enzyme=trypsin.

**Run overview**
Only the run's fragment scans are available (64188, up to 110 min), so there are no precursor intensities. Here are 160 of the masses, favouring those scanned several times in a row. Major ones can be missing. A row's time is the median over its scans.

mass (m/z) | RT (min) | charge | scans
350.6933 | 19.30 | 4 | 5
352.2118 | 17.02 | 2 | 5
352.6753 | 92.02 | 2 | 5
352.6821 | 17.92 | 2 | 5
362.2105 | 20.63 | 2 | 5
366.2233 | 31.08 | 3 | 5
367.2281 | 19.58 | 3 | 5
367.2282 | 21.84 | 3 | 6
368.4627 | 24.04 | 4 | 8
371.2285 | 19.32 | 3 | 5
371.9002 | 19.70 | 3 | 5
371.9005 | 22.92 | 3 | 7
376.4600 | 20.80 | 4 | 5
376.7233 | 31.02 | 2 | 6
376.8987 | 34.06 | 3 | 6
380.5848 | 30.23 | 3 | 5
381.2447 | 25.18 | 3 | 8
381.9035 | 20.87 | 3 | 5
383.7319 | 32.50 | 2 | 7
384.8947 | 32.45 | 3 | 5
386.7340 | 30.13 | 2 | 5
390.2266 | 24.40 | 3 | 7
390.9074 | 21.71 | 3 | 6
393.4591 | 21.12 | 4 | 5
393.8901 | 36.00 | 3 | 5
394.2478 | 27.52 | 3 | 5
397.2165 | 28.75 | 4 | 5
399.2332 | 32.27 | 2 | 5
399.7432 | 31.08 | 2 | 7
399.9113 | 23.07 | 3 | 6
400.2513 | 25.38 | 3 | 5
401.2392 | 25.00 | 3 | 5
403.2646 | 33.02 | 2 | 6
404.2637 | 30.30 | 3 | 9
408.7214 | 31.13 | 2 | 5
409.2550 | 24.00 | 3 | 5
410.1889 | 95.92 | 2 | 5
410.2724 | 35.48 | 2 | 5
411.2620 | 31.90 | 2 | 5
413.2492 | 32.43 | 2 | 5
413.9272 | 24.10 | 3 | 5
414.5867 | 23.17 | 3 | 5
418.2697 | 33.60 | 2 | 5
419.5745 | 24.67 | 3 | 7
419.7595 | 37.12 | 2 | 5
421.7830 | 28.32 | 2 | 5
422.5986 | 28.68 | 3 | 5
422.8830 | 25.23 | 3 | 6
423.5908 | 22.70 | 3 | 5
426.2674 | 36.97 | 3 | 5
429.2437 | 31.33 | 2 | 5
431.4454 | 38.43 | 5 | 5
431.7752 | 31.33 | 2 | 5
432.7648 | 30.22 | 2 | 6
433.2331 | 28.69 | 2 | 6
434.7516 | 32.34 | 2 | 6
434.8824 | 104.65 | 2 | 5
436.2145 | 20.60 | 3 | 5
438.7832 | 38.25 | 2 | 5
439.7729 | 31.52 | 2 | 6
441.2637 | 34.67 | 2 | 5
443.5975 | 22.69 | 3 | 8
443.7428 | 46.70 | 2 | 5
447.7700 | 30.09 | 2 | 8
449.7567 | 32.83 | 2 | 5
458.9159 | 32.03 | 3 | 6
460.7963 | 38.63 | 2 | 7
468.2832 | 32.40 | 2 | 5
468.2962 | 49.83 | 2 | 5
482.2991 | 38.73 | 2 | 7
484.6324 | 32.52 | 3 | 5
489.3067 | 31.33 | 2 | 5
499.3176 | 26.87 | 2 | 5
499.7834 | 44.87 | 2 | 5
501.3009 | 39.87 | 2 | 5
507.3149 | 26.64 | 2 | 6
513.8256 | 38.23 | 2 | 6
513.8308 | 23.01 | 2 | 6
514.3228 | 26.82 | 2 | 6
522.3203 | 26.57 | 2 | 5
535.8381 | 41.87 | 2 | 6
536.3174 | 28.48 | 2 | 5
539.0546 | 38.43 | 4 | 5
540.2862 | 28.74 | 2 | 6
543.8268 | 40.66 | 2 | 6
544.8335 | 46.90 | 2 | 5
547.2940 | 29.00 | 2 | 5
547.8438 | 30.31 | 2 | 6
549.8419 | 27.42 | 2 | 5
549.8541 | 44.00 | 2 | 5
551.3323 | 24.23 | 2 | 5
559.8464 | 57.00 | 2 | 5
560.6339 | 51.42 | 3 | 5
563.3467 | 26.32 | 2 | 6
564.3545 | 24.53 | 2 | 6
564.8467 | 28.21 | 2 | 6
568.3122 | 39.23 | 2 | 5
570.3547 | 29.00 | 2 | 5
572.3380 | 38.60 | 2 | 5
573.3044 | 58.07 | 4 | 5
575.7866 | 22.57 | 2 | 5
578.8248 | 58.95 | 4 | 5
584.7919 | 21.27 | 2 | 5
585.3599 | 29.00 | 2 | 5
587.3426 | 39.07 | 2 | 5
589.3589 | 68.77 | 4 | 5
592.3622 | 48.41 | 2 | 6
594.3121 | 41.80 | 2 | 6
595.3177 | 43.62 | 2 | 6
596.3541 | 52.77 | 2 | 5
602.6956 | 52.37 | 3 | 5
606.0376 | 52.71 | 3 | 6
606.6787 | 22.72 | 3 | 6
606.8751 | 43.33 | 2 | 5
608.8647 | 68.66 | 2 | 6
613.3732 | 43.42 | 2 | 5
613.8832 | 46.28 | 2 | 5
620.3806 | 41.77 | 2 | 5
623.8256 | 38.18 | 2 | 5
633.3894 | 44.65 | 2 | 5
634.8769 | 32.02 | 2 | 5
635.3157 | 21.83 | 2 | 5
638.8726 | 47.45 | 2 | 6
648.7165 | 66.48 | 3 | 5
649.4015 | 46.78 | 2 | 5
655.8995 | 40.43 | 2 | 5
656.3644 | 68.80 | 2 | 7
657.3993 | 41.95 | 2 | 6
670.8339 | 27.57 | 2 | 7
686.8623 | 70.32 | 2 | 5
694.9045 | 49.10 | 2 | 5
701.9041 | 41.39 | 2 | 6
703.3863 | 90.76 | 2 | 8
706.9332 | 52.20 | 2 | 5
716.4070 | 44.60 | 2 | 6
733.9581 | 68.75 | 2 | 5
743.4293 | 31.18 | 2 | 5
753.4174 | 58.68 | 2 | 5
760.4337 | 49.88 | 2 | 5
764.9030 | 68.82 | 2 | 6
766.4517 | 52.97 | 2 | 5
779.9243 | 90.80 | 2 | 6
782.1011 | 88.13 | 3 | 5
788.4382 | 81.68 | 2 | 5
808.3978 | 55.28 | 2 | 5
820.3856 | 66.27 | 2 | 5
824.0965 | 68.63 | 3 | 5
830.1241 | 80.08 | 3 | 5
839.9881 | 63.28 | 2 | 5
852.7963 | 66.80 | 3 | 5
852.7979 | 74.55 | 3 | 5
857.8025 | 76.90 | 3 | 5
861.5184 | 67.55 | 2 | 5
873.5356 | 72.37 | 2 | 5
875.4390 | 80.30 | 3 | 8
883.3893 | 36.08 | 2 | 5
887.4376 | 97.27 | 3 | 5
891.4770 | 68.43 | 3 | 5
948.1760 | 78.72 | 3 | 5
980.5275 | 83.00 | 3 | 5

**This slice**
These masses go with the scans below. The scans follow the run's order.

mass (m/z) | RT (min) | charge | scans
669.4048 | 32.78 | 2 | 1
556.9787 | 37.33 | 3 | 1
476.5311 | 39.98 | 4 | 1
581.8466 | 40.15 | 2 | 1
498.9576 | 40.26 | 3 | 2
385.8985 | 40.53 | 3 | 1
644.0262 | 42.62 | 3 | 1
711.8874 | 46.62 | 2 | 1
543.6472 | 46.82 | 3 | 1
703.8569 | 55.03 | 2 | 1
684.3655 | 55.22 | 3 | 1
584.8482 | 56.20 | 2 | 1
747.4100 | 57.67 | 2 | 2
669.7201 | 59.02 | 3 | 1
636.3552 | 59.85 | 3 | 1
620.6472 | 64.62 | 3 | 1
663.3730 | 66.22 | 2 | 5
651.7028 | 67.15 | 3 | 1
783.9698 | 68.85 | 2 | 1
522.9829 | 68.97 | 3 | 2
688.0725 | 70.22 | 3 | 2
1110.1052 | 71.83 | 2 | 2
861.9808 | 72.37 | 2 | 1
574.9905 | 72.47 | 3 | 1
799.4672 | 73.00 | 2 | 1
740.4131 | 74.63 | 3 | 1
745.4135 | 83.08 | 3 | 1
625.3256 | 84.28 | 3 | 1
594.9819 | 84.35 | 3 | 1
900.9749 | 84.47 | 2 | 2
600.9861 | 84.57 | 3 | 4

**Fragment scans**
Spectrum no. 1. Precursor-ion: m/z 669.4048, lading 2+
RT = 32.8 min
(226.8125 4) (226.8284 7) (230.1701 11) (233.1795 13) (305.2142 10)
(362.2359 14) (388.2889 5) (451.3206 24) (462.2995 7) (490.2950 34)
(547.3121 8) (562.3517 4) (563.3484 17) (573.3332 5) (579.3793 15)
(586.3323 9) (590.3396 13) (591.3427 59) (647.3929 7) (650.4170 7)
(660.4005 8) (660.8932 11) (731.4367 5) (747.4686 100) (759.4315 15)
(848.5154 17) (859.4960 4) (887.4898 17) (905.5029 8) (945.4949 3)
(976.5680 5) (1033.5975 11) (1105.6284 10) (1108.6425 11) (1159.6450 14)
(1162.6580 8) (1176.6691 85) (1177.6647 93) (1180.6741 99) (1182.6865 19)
Peak identities: y(4)+ (747.4686), b(3)+ (591.3427), b(2)+ (490.2950), y(1)+ (451.3206), a(3)+ (563.3484), b(6)+ (887.4898), y(5)+ (848.5154), b(5)+ (759.4315), y(2)+ (579.3793), b(1)+ (362.2359), precursor-NH3++ (660.8932), whole tag (305.2142), precursor-H2O++ (660.4005), y(3)+ (650.4170), a(2)+ (462.2995), y(6)+ (976.5680), b(3)-H2O+ (573.3332), a(5)+ (731.4367), a(6)+ (859.4960), y(2)-NH3+ (562.3517)
Top candidate: [+304.2071]-GQTPAQK[+304.2071]
Certainty: confident, 99%

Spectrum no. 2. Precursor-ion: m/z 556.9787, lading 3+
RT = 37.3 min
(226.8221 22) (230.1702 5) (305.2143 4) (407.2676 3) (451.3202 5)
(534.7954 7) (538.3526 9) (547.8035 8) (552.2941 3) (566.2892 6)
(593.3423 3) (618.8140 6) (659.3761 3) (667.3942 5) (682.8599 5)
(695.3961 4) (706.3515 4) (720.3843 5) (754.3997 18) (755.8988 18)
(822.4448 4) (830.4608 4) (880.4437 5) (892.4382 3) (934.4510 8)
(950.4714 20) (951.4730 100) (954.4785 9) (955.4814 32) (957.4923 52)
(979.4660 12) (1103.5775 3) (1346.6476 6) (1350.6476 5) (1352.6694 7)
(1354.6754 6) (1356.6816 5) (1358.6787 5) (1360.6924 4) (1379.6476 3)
Peak identities: y(2)+ (538.3526), b(6)++ (566.2892), y(1)+ (451.3202), y(3)+ (667.3942), b(4)-NH3+ (822.4448), whole tag (305.2143), y(4)+ (830.4608), b(3)-NH3+ (659.3761)
Top candidate: [+304.2071]-RNTYYESK[+304.2071]
Certainty: probable, 90%

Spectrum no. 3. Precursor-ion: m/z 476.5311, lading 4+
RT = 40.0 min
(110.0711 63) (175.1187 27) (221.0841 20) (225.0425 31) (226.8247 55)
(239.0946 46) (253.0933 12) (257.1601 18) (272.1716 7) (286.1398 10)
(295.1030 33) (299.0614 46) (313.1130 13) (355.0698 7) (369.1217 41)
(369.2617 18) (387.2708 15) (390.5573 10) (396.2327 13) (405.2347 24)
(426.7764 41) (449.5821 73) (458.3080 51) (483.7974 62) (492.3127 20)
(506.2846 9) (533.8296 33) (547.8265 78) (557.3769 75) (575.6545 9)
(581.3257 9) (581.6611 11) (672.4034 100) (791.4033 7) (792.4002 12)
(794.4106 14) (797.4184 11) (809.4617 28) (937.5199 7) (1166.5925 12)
Peak identities: y(6)+ (672.4034), b(4)++ (547.8265), y(5)+ (557.3769), b(6)+++ (449.5821), immonium H (110.0711), b(3)++ (483.7974), y(4)+ (458.3080), b(2)++ (426.7764), y(7)+ (809.4617), y(1)+ (175.1187), y(7)++ (405.2347), y(2)-NH3+ (257.1601), b(1)++ (369.2617), y(3)+ (387.2708), y(7)-H2O++ (396.2327), y(10)+ (1166.5925), internal-HD (253.0933), internal-DVA (286.1398), b(8)+++ (506.2846), y(8)+ (937.5199)
Top candidate: [+304.2071]-K[+304.2071]N[+0.9840]NQHDVAIVR
Certainty: probable, 90%
Runners-up: [+304.2071]-K[+304.2071]NN[+0.9840]QHDVAIVR, unlikely, 10%

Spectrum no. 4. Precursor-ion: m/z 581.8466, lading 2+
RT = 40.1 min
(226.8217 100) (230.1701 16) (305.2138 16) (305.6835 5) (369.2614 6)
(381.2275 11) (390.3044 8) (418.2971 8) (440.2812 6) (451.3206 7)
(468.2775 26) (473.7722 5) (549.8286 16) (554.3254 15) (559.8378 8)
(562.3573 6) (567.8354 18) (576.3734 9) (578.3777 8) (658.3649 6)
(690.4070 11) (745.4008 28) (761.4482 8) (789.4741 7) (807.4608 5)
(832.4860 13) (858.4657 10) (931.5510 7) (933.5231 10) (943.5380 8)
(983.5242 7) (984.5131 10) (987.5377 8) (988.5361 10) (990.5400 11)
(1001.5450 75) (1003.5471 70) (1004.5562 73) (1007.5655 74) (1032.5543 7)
Peak identities: y(8)+ (745.4008), whole tag (305.2138), b(6)+ (832.4860), b(3)+ (576.3734), a(1)+ (390.3044), b(5)+ (761.4482), b(1)+ (418.2971), b(7)+ (931.5510), y(7)+ (658.3649)
Top candidate: [+304.2071]-ISAQGAVGR
Certainty: probable, 90%

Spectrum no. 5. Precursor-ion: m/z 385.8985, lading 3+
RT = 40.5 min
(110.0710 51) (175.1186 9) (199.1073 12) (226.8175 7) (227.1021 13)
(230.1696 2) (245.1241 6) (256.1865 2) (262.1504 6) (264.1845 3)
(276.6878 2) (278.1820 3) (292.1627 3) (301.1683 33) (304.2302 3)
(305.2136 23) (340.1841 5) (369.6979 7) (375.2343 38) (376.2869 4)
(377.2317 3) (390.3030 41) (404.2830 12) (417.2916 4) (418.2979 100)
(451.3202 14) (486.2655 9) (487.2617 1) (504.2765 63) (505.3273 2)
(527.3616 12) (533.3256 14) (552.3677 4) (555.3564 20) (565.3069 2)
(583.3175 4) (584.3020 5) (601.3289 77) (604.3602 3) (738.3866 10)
Peak identities: b(1)+ (418.2979), y(5)+ (601.3289), y(4)+ (504.2765), immonium H (110.0710), a(1)+ (390.3030), y(3)+ (375.2343), y(5)++ (301.1683), whole tag (305.2136), b(2)+ (555.3564), internal-PE (227.1021), internal-PE-CO (199.1073), a(2)+ (527.3616), y(6)+ (738.3866), y(1)+ (175.1186), y(4)-H2O+ (486.2655), y(6)++ (369.6979), y(2)-NH3+ (245.1241), y(2)+ (262.1504), internal-PEL (340.1841), y(5)-NH3+ (584.3020), y(5)-H2O+ (583.3175), b(2)++ (278.1820), y(5)-H2O++ (292.1627)
Top candidate: [+304.2071]-IHPELSR
Certainty: confident, 99%

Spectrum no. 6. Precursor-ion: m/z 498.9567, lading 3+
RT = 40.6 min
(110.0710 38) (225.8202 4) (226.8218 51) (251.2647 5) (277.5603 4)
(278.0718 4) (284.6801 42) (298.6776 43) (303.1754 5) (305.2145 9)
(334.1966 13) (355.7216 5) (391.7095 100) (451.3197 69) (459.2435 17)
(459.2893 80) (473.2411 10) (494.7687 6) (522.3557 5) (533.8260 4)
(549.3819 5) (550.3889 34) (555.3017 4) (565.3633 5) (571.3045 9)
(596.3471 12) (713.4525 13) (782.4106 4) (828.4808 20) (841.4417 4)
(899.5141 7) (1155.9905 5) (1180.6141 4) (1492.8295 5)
Peak identities: b(5)++ (391.7095), b(2)+ (459.2893), y(1)+ (451.3197), b(3)++ (298.6776), immonium H (110.0710), y(2)+ (550.3889), y(4)+ (828.4808), y(3)+ (713.4525), b(4)++ (334.1966), b(3)+ (596.3471), b(6)++ (473.2411), whole tag (305.2145), y(5)+ (899.5141), b(5)+ (782.4106)
Top candidate: [+304.2071]-PGHADYVK[+304.2071]
Certainty: confident, 99%

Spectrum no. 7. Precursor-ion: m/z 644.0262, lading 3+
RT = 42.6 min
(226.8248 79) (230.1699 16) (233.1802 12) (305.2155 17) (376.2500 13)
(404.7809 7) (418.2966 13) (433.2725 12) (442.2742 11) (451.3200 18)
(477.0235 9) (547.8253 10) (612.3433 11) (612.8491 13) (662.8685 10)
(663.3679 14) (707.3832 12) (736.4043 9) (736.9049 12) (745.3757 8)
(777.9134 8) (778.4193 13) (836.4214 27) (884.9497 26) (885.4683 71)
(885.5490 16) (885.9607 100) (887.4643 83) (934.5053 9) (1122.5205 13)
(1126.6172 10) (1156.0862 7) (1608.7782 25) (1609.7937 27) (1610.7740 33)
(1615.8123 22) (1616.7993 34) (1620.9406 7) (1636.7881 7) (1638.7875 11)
Peak identities: y(7)+ (836.4214), whole tag (305.2155), b(8)++ M+1 (663.3679), y(12)++ M+1 (778.4193), b(7)++ M+1 (612.8491), y(11)+ (1122.5205), b(1)+ (376.2500), y(6)+ (707.3832), b(9)++ M+1 (736.9049), b(7)++ (612.3433), b(8)++ (662.8685), b(6)++ (547.8253), b(9)++ (736.4043), y(12)++ (777.9134), b(2)++ (404.7809)
Top candidate: [+304.2071]-AK[+304.2071]GGGDETFVQGR
Certainty: probable, 90%

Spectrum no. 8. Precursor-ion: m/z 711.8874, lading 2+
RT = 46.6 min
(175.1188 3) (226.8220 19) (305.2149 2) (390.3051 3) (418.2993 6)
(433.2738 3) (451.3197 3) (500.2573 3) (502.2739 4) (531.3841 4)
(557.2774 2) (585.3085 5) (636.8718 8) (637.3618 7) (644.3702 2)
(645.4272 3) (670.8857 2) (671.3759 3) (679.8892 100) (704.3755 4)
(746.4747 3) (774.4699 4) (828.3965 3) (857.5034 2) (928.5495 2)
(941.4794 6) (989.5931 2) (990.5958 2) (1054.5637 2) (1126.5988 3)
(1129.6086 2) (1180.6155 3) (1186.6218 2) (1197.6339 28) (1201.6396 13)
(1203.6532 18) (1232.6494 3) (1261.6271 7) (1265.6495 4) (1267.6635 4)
Peak identities: precursor-CH4SO++ (679.8892), b(1)+ (418.2993), y(8)-CH4SO+ (941.4794), y(5)-CH4SO+ (585.3085), b(4)+ (774.4699), y(4)+ (502.2739), b(2)+ (531.3841), a(1)+ (390.3051), y(7)-CH4SO+ (828.3965), a(4)+ (746.4747), b(3)+ (645.4272), y(1)+ (175.1188), b(5)-CH4SO+ (857.5034), whole tag (305.2149), b(6)-CH4SO+ (928.5495)
Top candidate: [+304.2071]-LLNEM[+15.9949]AQQR
Certainty: probable, 90%

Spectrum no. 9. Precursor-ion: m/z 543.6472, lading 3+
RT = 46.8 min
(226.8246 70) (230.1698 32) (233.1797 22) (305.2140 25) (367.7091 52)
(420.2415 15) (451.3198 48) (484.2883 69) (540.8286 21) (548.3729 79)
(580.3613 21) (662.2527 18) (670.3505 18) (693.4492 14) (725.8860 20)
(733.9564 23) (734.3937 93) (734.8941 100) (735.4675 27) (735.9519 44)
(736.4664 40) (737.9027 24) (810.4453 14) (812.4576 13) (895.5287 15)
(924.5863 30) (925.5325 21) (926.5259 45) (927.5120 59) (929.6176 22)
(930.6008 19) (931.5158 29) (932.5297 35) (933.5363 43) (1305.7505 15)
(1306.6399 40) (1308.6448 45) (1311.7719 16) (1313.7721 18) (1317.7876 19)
Peak identities: b(4)++ (367.7091), y(1)+ (451.3198), whole tag (305.2140), y(2)+ (580.3613), y(5)+ (895.5287), y(3)+ (693.4492)
Top candidate: [+304.2071]-GRTDAMLEK[+304.2071]
Certainty: probable, 90%

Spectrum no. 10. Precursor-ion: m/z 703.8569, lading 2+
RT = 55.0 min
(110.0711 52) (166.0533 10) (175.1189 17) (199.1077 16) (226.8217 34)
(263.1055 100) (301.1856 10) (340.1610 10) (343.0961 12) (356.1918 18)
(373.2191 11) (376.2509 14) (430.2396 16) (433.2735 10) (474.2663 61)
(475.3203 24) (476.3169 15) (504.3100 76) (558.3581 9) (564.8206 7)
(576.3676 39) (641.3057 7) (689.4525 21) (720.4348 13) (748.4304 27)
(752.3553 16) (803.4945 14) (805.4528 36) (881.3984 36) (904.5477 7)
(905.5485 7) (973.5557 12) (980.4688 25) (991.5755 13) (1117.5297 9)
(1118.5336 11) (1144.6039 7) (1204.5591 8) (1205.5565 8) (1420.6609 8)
Peak identities: y(2)+ (263.1055), b(3)+ (504.3100), b(6)+ (805.4528), b(5)+ (748.4304), y(2)-CH4SO+ (199.1077), a(3)+ (476.3169), b(1)+ (376.2509), a(5)+ (720.4348), b(2)+ (433.2735), y(1)+ (166.0533), internal-PGAN (340.1610), b(10)+ (1144.6039)
Top candidate: [+304.2071]-AGAPFGPGANPM[+15.9949]
Certainty: probable, 95%

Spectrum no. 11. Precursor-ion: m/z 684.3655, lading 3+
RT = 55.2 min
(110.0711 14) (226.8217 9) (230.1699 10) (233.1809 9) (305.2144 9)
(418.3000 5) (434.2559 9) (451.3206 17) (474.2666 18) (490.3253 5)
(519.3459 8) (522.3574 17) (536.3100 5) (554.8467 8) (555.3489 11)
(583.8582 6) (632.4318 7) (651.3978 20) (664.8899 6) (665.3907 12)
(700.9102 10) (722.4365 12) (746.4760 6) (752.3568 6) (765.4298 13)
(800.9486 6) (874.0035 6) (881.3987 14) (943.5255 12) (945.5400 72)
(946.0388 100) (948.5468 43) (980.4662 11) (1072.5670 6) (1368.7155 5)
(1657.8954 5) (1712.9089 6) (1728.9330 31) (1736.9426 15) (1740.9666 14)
Peak identities: y(4)+ (474.2666), immonium H (110.0711), y(7)+ (881.3987), y(8)+ (980.4662), whole tag (305.2144), b(2)+ (519.3459), b(3)+ (632.4318), y(6)+ (752.3568), b(4)+ (746.4760), b(7)++ (536.3100), b(1)+ (418.3000)
Top candidate: [+304.2071]-ITINTSHVEYDTPTR
Certainty: confident, 99%

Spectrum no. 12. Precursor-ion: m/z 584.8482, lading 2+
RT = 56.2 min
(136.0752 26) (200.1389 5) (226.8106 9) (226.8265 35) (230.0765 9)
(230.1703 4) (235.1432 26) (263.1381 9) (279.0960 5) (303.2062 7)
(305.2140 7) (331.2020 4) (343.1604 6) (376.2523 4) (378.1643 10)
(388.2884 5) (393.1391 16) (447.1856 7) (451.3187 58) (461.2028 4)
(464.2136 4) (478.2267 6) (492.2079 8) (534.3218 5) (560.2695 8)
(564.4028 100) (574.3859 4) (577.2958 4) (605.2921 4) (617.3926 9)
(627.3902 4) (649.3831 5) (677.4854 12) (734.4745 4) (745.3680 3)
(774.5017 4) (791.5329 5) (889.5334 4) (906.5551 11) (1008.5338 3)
Peak identities: y(2)+ (564.4028), y(1)+ (451.3187), a(2)+ (235.1432), immonium Y (136.0752), internal-YDN (393.1391), y(3)+ (677.4854), y(5)+ (906.5551), b(3)+ (378.1643), b(2)+ (263.1381), internal-DN (230.0765), b(4)+ (492.2079), whole tag (305.2140), internal-DNI (343.1604), internal-YD (279.0960), y(4)+ (791.5329), y(5)-NH3+ (889.5334), b(5)+ (605.2921), a(5)+ (577.2958), y(4)-NH3+ (774.5017), a(4)+ (464.2136)
Top candidate: VYDNILK[+304.2071]
Certainty: confident, 98%

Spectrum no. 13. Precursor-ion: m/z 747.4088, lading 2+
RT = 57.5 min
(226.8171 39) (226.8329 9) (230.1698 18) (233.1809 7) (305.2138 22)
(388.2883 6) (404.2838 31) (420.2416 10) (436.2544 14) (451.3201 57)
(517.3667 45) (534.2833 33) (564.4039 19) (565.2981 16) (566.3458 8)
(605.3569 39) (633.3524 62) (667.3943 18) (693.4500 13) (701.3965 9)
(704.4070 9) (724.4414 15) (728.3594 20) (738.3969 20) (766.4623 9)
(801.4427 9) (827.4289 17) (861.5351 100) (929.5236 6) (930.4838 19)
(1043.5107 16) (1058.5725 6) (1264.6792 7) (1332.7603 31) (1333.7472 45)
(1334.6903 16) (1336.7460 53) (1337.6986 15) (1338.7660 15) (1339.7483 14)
Peak identities: y(1)+ (451.3201), whole tag (305.2138), b(3)+ (728.3594), y(3)+ (667.3943), b(4)+ (827.4289), b(2)+ (565.2981), b(6)+ (1043.5107), b(1)+ (436.2544), y(4)+ (766.4623), y(2)+ (566.3458), y(5)+ (929.5236), y(6)+ (1058.5725)
Top candidate: [+304.2071]-MEYVTDK[+304.2071]
Certainty: confident, 99%

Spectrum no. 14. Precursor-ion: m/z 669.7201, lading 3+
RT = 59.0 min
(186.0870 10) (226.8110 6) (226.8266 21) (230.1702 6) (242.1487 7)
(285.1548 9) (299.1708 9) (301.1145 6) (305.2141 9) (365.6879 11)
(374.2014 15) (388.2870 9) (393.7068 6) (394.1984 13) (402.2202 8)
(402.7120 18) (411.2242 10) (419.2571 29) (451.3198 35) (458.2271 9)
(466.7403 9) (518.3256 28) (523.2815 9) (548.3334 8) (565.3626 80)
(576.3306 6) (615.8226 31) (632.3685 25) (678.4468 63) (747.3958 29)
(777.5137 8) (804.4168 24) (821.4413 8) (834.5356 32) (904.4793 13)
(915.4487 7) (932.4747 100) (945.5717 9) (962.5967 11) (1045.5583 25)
Peak identities: b(6)+ (932.4747), y(2)+ (565.3626), y(3)+ (678.4468), y(1)+ (451.3198), y(5)+ (834.5356), b(4)+ (747.3958), b(1)+ (419.2571), b(2)+ (518.3256), b(7)+ (1045.5583), b(3)+ (632.3685), b(5)+ (804.4168), a(6)+ (904.4793), y(6)+ (962.5967), internal-GQ (186.0870), whole tag (305.2141), y(6)-NH3+ (945.5717), internal-GQI (299.1708), internal-QGV (285.1548), y(4)+ (777.5137), y(2)-NH3+ (548.3334), internal-QI (242.1487), b(6)-NH3+ (915.4487), internal-DGQ (301.1145)
Top candidate: [+304.2071]-NVNDGQIQGVINK[+304.2071]
Certainty: confident, 99%

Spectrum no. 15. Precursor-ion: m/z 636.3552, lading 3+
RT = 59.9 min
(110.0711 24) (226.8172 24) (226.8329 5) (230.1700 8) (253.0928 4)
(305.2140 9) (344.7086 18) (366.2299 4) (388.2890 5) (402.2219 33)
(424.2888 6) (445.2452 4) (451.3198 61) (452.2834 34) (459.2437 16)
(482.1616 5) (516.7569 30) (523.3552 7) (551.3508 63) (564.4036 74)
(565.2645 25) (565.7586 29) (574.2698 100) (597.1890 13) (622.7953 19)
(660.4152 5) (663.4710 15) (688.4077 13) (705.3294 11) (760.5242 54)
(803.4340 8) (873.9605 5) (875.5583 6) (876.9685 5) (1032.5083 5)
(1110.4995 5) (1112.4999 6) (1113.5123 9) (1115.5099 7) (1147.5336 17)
Peak identities: b(7)++ (574.2698), y(2)+ (564.4036), b(2)+ (551.3508), y(1)+ (451.3198), y(4)+ (760.5242), b(1)+ (452.2834), b(4)++ (402.2219), b(6)++ (516.7569), b(7)-NH3++ (565.7586), b(7)-H2O++ (565.2645), immonium H (110.0711), b(8)++ (622.7953), b(3)++ (344.7086), b(7)+ (1147.5336), b(5)++ (459.2437), y(3)+ (663.4710), b(3)+ (688.4077), whole tag (305.2140), b(4)+ (803.4340), a(2)+ (523.3552), a(1)+ (424.2888), y(5)+ (875.5583), a(3)+ (660.4152), b(6)+ (1032.5083), internal-HDND (482.1616), internal-HD (253.0928)
Top candidate: [+304.2071]-FVHDNDDPVLK[+304.2071]
Certainty: confident, 99%

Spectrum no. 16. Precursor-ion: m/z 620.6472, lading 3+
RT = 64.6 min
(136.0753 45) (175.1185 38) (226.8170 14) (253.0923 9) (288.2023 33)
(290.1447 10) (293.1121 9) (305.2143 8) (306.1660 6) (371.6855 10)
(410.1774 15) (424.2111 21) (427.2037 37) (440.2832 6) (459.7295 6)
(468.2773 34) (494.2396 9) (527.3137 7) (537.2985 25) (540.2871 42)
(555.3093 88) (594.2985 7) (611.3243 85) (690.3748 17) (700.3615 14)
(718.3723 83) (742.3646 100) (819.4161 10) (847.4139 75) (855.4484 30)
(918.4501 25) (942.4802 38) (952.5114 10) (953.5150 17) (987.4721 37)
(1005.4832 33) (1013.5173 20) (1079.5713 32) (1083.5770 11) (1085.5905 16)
Peak identities: y(6)+ (742.3646), b(2)+ (555.3093), y(5)+ (611.3243), b(3)+ (718.3723), b(4)+ (847.4139), immonium Y (136.0753), y(4)+ (540.2871), y(1)+ (175.1185), y(8)+ (942.4802), y(3)+ (427.2037), b(6)-H2O+ (987.4721), b(1)+ (468.2773), b(6)+ (1005.4832), y(7)+ (855.4484), b(2)-H2O+ (537.2985), b(5)+ (918.4501), y(9)+ (1013.5173), a(3)+ (690.3748), y(3)-NH3+ (410.1774), b(3)-H2O+ (700.3615), a(4)+ (819.4161), y(2)+ (290.1447), y(6)++ (371.6855), internal-YE (293.1121), internal-HD (253.0923), whole tag (305.2143), a(2)+ (527.3137), y(5)-NH3+ (594.2985), a(1)+ (440.2832), y(5)++ (306.1660)
Top candidate: [+304.2071]-YSYEASLMALHDR
Certainty: confident, 99%

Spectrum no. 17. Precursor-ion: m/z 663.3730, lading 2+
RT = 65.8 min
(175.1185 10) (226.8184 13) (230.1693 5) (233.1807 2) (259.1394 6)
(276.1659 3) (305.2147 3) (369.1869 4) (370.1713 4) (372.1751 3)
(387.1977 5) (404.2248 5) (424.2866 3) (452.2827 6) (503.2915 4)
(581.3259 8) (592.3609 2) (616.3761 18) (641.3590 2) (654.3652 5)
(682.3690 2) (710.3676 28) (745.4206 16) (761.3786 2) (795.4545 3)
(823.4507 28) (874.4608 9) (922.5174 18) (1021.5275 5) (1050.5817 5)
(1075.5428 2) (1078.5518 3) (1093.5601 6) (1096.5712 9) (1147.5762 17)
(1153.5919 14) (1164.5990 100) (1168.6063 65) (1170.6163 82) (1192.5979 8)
Peak identities: b(4)+ (823.4507), b(3)+ (710.3676), y(5)+ (616.3761), b(5)+ (922.5174), y(6)+ (745.4206), y(1)+ (175.1185), y(7)+ (874.4608), b(2)+ (581.3259), y(2)-NH3+ (259.1394), b(1)+ (452.2827), y(3)-NH3+ (387.1977), y(3)+ (404.2248), precursor-H2O++ (654.3652), b(6)+ (1050.5817), y(4)+ (503.2915), a(1)+ (424.2866), a(4)+ (795.4545), y(2)+ (276.1659), whole tag (305.2147), internal-EEL (372.1751), a(3)+ (682.3690)
Top candidate: [+304.2071]-FEELVQTR
Certainty: confident, 99%

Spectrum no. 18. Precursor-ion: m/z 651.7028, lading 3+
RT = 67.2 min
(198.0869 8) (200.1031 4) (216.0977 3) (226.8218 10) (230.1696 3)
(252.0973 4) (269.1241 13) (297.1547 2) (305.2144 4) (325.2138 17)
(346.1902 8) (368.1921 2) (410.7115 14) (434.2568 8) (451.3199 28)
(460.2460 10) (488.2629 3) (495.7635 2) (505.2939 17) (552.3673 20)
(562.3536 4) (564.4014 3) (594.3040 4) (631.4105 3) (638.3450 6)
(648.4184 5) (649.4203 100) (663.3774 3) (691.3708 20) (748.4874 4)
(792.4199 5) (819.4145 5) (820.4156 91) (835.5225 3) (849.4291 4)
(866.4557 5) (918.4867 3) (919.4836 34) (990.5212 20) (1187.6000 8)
Peak identities: y(3)+ (649.4203), b(4)+ (820.4156), b(5)+ (919.4836), y(1)+ (451.3199), b(6)+ (990.5212), b(3)+ (691.3708), y(2)+ (552.3673), y(3)++ (325.2138), b(2)+ (505.2939), b(8)-H2O+ (1187.6000), b(1)+ (434.2568), internal-QS-H2O (198.0869), a(4)+ (792.4199), whole tag (305.2144), internal-AQ (200.1031), y(4)+ (748.4874), a(3)+ (663.3774), y(3)-H2O+ (631.4105), y(5)+ (835.5225), internal-QS (216.0977)
Top candidate: [+304.2071]-EAWEVAQSVPTK[+304.2071]
Certainty: confident, 99%

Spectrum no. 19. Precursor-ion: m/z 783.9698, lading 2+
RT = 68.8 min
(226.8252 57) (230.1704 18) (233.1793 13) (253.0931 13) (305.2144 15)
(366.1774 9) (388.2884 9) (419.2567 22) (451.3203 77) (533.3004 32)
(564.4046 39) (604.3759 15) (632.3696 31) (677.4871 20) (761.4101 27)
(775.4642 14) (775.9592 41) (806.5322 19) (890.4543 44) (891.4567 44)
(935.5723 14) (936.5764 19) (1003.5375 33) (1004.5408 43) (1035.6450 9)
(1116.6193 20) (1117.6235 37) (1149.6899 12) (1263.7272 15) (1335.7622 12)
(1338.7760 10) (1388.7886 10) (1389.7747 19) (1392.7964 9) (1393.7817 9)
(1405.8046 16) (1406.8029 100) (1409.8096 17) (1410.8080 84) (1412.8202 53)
Peak identities: y(1)+ (451.3203), b(5)+ M+1 (891.4567), b(5)+ (890.4543), y(2)+ (564.4046), b(6)+ (1003.5375), b(2)+ (533.3004), b(3)+ (632.3696), b(4)+ (761.4101), b(1)+ (419.2567), b(7)+ (1116.6193), y(3)+ (677.4871), y(4)+ (806.5322), whole tag (305.2144), a(3)+ (604.3759), y(5)+ (935.5723), precursor-NH3++ (775.4642)
Top candidate: [+304.2071]-NNVEELLK[+304.2071]
Certainty: likely, 80%
Runners-up: [+304.2071]-NNVEELIK[+304.2071], unlikely, 20%

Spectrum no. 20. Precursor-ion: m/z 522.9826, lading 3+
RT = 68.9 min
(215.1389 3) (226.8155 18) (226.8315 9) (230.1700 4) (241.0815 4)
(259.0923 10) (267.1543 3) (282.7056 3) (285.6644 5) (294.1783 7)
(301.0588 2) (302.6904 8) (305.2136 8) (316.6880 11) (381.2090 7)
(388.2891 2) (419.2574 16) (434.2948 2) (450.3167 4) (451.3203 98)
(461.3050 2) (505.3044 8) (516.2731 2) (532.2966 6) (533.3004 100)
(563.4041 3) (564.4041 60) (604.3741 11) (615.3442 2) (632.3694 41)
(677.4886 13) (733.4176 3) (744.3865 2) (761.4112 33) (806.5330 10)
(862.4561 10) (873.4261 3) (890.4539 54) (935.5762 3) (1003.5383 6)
Peak identities: b(2)+ (533.3004), y(1)+ (451.3203), y(2)+ (564.4041), b(5)+ (890.4539), b(3)+ (632.3694), b(4)+ (761.4112), b(1)+ (419.2574), y(3)+ (677.4886), a(3)+ (604.3741), y(4)+ (806.5330), a(5)+ (862.4561), internal-EE (259.0923), whole tag (305.2136), a(2)+ (505.3044), b(6)+ (1003.5383), internal-EE-H2O (241.0815), y(5)+ (935.5762), a(4)+ (733.4176), b(5)-NH3+ (873.4261), y(2)++ (282.7056), y(1)-NH3+ (434.2948), b(2)-NH3+ (516.2731), b(4)-NH3+ (744.3865), b(3)-NH3+ (615.3442)
Top candidate: [+304.2071]-NNVEELLK[+304.2071]
Certainty: likely, 80%
Runners-up: [+304.2071]-NNVEELIK[+304.2071], unlikely, 20%

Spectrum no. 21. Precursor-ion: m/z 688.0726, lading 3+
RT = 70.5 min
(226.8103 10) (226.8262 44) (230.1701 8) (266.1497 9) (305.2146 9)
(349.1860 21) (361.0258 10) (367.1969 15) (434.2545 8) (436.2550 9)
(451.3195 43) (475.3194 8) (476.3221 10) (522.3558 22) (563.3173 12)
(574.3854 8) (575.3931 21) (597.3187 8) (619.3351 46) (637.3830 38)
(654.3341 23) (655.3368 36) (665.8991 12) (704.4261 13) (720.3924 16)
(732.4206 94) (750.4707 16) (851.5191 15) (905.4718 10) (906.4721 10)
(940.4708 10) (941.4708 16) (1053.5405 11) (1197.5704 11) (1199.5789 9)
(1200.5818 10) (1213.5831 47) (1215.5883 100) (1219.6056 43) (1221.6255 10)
Peak identities: b(4)+ (732.4206), b(3)+ (619.3351), y(1)+ (451.3195), y(3)+ (637.3830), y(2)+ (522.3558), y(4)+ (750.4707), y(5)+ (851.5191), internal-PPAT (367.1969), a(4)+ (704.4261), y(10)++ (665.8991), whole tag (305.2146), internal-PPA (266.1497)
Top candidate: [+304.2071]-GQEIPPATITLDAK[+304.2071]
Certainty: confident, 99%

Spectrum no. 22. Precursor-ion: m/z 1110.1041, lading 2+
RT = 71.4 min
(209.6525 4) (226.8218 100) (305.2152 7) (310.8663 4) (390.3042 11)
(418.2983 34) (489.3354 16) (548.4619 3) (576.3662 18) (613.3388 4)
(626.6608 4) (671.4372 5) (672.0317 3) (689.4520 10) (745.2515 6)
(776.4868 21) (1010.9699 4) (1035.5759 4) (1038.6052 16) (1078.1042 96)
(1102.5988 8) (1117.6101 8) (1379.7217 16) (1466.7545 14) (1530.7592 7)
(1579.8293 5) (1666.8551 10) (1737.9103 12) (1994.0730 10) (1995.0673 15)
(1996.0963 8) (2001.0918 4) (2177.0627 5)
Peak identities: precursor-CH4SO++ (1078.1042), b(1)+ (418.2983), b(5)+ (776.4868), b(3)+ (576.3662), b(2)+ (489.3354), y(9)-CH4SO+ (1038.6052), y(12)-CH4SO+ (1379.7217), y(13)-CH4SO+ (1466.7545), y(16)-CH4SO+ (1737.9103), a(1)+ (390.3042), b(4)+ (689.4520), y(9)+ (1102.5988), b(8)+ (1117.6101), whole tag (305.2152), y(13)+ (1530.7592), b(4)-H2O+ (671.4372), y(5)-CH4SO+ (613.3388)
Top candidate: [+304.2071]-IASLSPEDQVVVM[+15.9949]QNLR
Certainty: probable, 90%

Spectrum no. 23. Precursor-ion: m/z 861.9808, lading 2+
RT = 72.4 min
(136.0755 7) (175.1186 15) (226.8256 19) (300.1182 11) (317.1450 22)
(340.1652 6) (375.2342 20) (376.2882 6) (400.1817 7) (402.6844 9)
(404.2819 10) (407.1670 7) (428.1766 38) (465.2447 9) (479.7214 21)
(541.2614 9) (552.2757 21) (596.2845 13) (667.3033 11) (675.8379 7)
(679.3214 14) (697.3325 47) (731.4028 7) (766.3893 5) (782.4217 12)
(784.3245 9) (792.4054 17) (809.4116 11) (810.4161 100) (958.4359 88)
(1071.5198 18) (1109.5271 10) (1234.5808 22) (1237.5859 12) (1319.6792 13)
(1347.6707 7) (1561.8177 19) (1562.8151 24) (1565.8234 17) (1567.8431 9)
Peak identities: y(3)+ (375.2342), y(1)+ (175.1186), y(13)+ (1319.6792), b(1)+ (404.2819), y(7)+ (731.4028), a(1)+ (376.2882)
Top candidate: [+304.2071]-VTLSGTEGALDSLR
Certainty: probable, 90%

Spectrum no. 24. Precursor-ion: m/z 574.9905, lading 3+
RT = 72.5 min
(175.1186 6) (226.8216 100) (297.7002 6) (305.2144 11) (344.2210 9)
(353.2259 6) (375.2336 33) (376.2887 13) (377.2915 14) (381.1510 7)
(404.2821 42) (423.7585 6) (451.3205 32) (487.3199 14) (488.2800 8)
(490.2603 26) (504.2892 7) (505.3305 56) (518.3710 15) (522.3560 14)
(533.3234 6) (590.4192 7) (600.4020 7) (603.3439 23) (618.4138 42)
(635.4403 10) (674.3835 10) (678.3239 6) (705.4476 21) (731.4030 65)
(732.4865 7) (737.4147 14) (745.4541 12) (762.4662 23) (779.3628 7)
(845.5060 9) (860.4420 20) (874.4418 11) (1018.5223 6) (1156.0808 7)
Same neutral mass as scan 23, at another charge and at about the same time. Shared peaks include that scan's b(1)+, y(1)+, y(3)+ and y(7)+.
Peak identities: y(7)+ (731.4030), b(2)+ (505.3305), b(1)+ (404.2821), b(3)+ (618.4138), y(3)+ (375.2336), y(4)+ (490.2603), y(5)+ (603.3439), b(5)+ (762.4662), b(4)+ (705.4476), y(8)+ (860.4420), b(2)-H2O+ (487.3199), a(1)+ (376.2887), whole tag (305.2144), y(6)+ (674.3835), b(6)-H2O+ (845.5060), b(3)-H2O+ (600.4020), a(3)+ (590.4192), y(1)+ (175.1186), y(10)+ (1018.5223)
Top candidate: [+304.2071]-VTLSGTEGALDSLR
Certainty: confident, 99%

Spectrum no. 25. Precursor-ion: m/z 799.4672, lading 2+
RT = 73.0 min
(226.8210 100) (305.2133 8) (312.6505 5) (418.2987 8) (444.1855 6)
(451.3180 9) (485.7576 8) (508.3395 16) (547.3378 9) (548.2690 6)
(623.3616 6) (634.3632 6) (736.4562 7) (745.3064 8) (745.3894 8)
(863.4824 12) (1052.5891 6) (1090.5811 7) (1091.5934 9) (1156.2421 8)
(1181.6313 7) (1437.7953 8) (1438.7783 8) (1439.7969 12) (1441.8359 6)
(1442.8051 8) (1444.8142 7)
Peak identities: y(2)+ (508.3395), y(1)+ (451.3180), b(7)+ M+1 (1091.5934), b(2)+ (547.3378), whole tag (305.2133), b(1)+ (418.2987), b(7)+ (1090.5811), y(4)+ (736.4562), y(3)+ (623.3616), b(3)+ (634.3632)
Top candidate: [+304.2071]-LESLDLDGK[+304.2071]
Certainty: confident, 99%

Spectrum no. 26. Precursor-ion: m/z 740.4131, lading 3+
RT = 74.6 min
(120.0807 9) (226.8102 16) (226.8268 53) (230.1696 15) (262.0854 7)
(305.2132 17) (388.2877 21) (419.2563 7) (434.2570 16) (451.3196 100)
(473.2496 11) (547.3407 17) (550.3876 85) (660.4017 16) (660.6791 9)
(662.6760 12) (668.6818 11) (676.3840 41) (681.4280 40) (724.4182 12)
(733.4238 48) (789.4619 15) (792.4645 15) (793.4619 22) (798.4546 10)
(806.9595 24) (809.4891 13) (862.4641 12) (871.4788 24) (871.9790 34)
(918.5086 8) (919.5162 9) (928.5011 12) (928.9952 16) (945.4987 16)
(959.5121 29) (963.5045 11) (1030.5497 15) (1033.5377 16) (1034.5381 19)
Peak identities: y(9)+ (959.5121), whole tag (305.2132), b(6)-H2O+ (945.4987), b(3)+ (660.4017), y(10)+ (1030.5497), b(5)+ (862.4641), b(6)+ (963.5045), b(1)+ (419.2563)
Top candidate: [+304.2071]-NLQDSTLIAPSDGTLLTR
Certainty: likely, 80%

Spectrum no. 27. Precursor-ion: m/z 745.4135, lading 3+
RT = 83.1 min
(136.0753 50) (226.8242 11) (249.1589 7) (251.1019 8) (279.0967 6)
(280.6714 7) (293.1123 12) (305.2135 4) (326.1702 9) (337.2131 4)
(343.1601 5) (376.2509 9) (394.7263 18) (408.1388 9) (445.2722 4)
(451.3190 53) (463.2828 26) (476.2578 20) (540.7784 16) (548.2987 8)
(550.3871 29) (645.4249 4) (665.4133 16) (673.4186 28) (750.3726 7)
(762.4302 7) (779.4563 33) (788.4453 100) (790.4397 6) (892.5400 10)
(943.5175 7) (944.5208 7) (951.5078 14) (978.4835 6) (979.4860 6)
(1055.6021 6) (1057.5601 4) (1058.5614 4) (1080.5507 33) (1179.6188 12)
Peak identities: b(5)+ (788.4453), y(1)+ (451.3190), immonium Y (136.0753), y(4)+ (779.4563), b(7)+ (1080.5507), y(2)+ (550.3871), b(4)+ (673.4186), b(2)+ (463.2828), y(3)+ (665.4133), b(6)+ (951.5078), internal-YE (293.1123), b(8)+ (1179.6188), y(5)+ (892.5400), internal-PID (326.1702), internal-DYE (408.1388), b(1)+ (376.2509), internal-DY-CO (251.1019), y(4)-NH3+ (762.4302), y(6)+ (1055.6021), internal-DY (279.0967), internal-LND (343.1601), a(4)+ (645.4249), b(2)-H2O+ (445.2722), whole tag (305.2135)
Top candidate: [+304.2071]-ASPIDYEVYLNDVK[+304.2071]
Certainty: confident, 99%

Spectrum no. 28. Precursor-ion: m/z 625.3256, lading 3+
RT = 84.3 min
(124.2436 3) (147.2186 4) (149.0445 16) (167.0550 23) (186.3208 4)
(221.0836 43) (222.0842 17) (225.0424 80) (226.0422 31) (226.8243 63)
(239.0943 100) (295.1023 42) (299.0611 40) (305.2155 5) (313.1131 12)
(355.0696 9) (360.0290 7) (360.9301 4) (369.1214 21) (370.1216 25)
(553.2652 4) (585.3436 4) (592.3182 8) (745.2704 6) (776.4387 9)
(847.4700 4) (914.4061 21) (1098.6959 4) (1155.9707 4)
Peak identities: b(5)+ (914.4061), y(7)+ (776.4387), y(5)+ (592.3182), whole tag (305.2155), y(8)+ (847.4700)
Top candidate: [+304.2071]-YDTDDLAALNVFGR
Certainty: probable, 90%

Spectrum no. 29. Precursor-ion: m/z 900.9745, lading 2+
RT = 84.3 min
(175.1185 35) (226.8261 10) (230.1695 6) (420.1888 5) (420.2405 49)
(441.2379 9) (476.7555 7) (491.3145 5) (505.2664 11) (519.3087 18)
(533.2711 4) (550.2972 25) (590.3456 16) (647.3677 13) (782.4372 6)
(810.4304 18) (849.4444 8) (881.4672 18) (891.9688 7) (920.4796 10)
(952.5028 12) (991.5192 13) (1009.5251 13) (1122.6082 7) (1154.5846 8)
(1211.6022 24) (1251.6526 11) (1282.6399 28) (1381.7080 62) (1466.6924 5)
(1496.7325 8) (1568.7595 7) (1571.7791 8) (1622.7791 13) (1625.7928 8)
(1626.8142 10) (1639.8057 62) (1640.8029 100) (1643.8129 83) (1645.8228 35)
Peak identities: y(13)+ (1381.7080), b(1)+ (420.2405), y(1)+ (175.1185), y(12)+ (1282.6399), y(4)+ (550.2972), y(11)+ (1211.6022), b(6)+ (881.4672), b(2)+ (519.3087), b(5)+ (810.4304), b(3)+ (590.3456), y(9)+ (991.5192), b(8)+ (1009.5251), b(4)+ (647.3677), b(7)+ (952.5028), b(10)+ (1251.6526), y(8)+ (920.4796), y(10)+ (1154.5846), y(7)+ (849.4444), b(9)+ (1122.6082), precursor-H2O++ (891.9688), a(5)+ (782.4372), a(2)+ (491.3145), y(3)-NH3+ (420.1888), y(4)-NH3+ (533.2711)
Top candidate: [+304.2071]-DVAGYAAGLELFDR
Certainty: confident, 99%

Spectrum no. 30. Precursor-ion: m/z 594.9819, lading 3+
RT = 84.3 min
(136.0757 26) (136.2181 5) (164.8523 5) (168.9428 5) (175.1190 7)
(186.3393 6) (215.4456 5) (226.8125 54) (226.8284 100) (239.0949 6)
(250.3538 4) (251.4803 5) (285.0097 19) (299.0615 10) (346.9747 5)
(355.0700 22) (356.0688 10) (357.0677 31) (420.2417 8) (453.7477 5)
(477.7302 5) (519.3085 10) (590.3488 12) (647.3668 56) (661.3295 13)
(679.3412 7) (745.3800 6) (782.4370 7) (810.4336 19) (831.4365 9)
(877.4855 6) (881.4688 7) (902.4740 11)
Relative to scan 29, the neutral mass is about 18.01 Da lighter. Recurring here: that scan's b(1)+, b(2)+, b(3)+, b(4)+, b(5)+, b(6)+ and y(1)+. Moved by the same mass: that scan's y(7)+ to 831.4365, y(8)+ to 902.4740.
Peak identities: b(4)+ (647.3668), immonium Y (136.0757), b(5)+ (810.4336), y(5)+ (661.3295), b(3)+ (590.3488), y(8)+ (902.4740), b(2)+ (519.3085), y(7)+ (831.4365), b(1)+ (420.2417), b(6)+ (881.4688), a(5)+ (782.4370), y(1)+ (175.1190)
Top candidate: [+304.2071]-DVAGYAAGLELFD[-18.0106]R
Certainty: possible, 55%
Runners-up: [+304.2071]-DVAGYAAGLE[-18.0106]LFDR, unlikely, 30%

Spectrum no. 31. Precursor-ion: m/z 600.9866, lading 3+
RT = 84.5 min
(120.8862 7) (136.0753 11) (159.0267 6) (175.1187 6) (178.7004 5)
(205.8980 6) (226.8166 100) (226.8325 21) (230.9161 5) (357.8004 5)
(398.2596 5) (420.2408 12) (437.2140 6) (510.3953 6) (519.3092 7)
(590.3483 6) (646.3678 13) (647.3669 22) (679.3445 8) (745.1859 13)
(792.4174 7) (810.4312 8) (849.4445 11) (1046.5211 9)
Same neutral mass as scan 29, in a different charge state and at about the same time. The peaks in common include scan 29's b(1)+, b(2)+, b(3)+, b(4)+, b(5)+, y(1)+ and y(7)+.
Peak identities: b(4)+ (647.3669), b(1)+ (420.2408), y(7)+ (849.4445), immonium Y (136.0753), y(5)+ (679.3445), b(5)+ (810.4312), y(6)+ (792.4174), b(2)+ (519.3092), y(1)+ (175.1187), y(3)+ (437.2140), b(3)+ (590.3483)
Top candidate: [+304.2071]-DVAGYAAGLELFDR
Certainty: confident, 99%

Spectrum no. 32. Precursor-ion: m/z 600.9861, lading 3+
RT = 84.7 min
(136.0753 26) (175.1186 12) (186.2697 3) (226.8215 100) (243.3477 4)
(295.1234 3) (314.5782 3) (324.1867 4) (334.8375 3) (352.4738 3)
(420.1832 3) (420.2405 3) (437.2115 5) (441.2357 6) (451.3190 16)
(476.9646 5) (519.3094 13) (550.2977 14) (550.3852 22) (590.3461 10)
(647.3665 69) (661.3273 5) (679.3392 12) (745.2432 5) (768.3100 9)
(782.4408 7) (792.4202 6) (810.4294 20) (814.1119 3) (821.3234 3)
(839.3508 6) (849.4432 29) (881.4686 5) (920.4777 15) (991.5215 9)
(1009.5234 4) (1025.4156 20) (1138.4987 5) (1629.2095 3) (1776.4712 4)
Same precursor as scan 31 and at about the same time. The peaks in common include that scan's b(3)+, b(4)+, b(5)+, y(1)+, y(3)+, y(5)+, y(6)+ and y(7)+.
Peak identities: b(4)+ (647.3665), y(7)+ (849.4432), immonium Y (136.0753), b(5)+ (810.4294), y(8)+ (920.4777), y(4)+ (550.2977), b(2)+ (519.3094), y(5)+ (679.3392), y(1)+ (175.1186), b(3)+ (590.3461), y(9)+ (991.5215), y(6)+ (792.4202), b(6)+ (881.4686), y(3)+ (437.2115), y(5)-H2O+ (661.3273), b(8)+ (1009.5234), y(3)-NH3+ (420.1832), b(1)+ (420.2405)
Top candidate: [+304.2071]-DVAGYAAGLELFDR
Certainty: confident, 99%

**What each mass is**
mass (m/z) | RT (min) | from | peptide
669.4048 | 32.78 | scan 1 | [+304.2071]-GQTPAQK[+304.2071]
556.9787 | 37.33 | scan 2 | [+304.2071]-RNTYYESK[+304.2071]
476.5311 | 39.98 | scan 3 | [+304.2071]-K[+304.2071]N[+0.9840]NQHDVAIVR (site uncertain)
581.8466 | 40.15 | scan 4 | [+304.2071]-ISAQGAVGR
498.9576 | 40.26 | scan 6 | [+304.2071]-PGHADYVK[+304.2071]
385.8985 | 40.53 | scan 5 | [+304.2071]-IHPELSR
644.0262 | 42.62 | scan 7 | [+304.2071]-AK[+304.2071]GGGDETFVQGR
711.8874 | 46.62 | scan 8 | [+304.2071]-LLNEM[+15.9949]AQQR
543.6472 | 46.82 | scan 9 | [+304.2071]-GRTDAMLEK[+304.2071]
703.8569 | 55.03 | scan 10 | [+304.2071]-AGAPFGPGANPM[+15.9949]
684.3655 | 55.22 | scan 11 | [+304.2071]-ITINTSHVEYDTPTR
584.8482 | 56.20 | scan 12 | VYDNILK[+304.2071]
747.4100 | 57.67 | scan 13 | [+304.2071]-MEYVTDK[+304.2071]
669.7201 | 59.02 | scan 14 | [+304.2071]-NVNDGQIQGVINK[+304.2071]
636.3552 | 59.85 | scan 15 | [+304.2071]-FVHDNDDPVLK[+304.2071]
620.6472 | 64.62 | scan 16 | [+304.2071]-YSYEASLMALHDR
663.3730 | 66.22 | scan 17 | [+304.2071]-FEELVQTR
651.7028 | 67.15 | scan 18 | [+304.2071]-EAWEVAQSVPTK[+304.2071]
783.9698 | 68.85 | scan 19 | [+304.2071]-NNVEELLK[+304.2071] (I or L uncertain)
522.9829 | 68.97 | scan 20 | [+304.2071]-NNVEELLK[+304.2071] (I or L uncertain)
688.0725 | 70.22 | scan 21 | [+304.2071]-GQEIPPATITLDAK[+304.2071]
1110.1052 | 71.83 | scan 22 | [+304.2071]-IASLSPEDQVVVM[+15.9949]QNLR
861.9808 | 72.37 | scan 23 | [+304.2071]-VTLSGTEGALDSLR
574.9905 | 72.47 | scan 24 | [+304.2071]-VTLSGTEGALDSLR
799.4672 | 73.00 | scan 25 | [+304.2071]-LESLDLDGK[+304.2071]
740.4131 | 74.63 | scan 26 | [+304.2071]-NLQDSTLIAPSDGTLLTR (uncertain)
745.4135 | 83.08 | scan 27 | [+304.2071]-ASPIDYEVYLNDVK[+304.2071]
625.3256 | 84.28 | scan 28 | [+304.2071]-YDTDDLAALNVFGR
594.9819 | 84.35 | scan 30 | [+304.2071]-DVAGYAAGLELFD[-18.0106]R (site uncertain)
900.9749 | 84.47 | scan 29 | [+304.2071]-DVAGYAAGLELFDR
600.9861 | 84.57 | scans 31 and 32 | [+304.2071]-DVAGYAAGLELFDR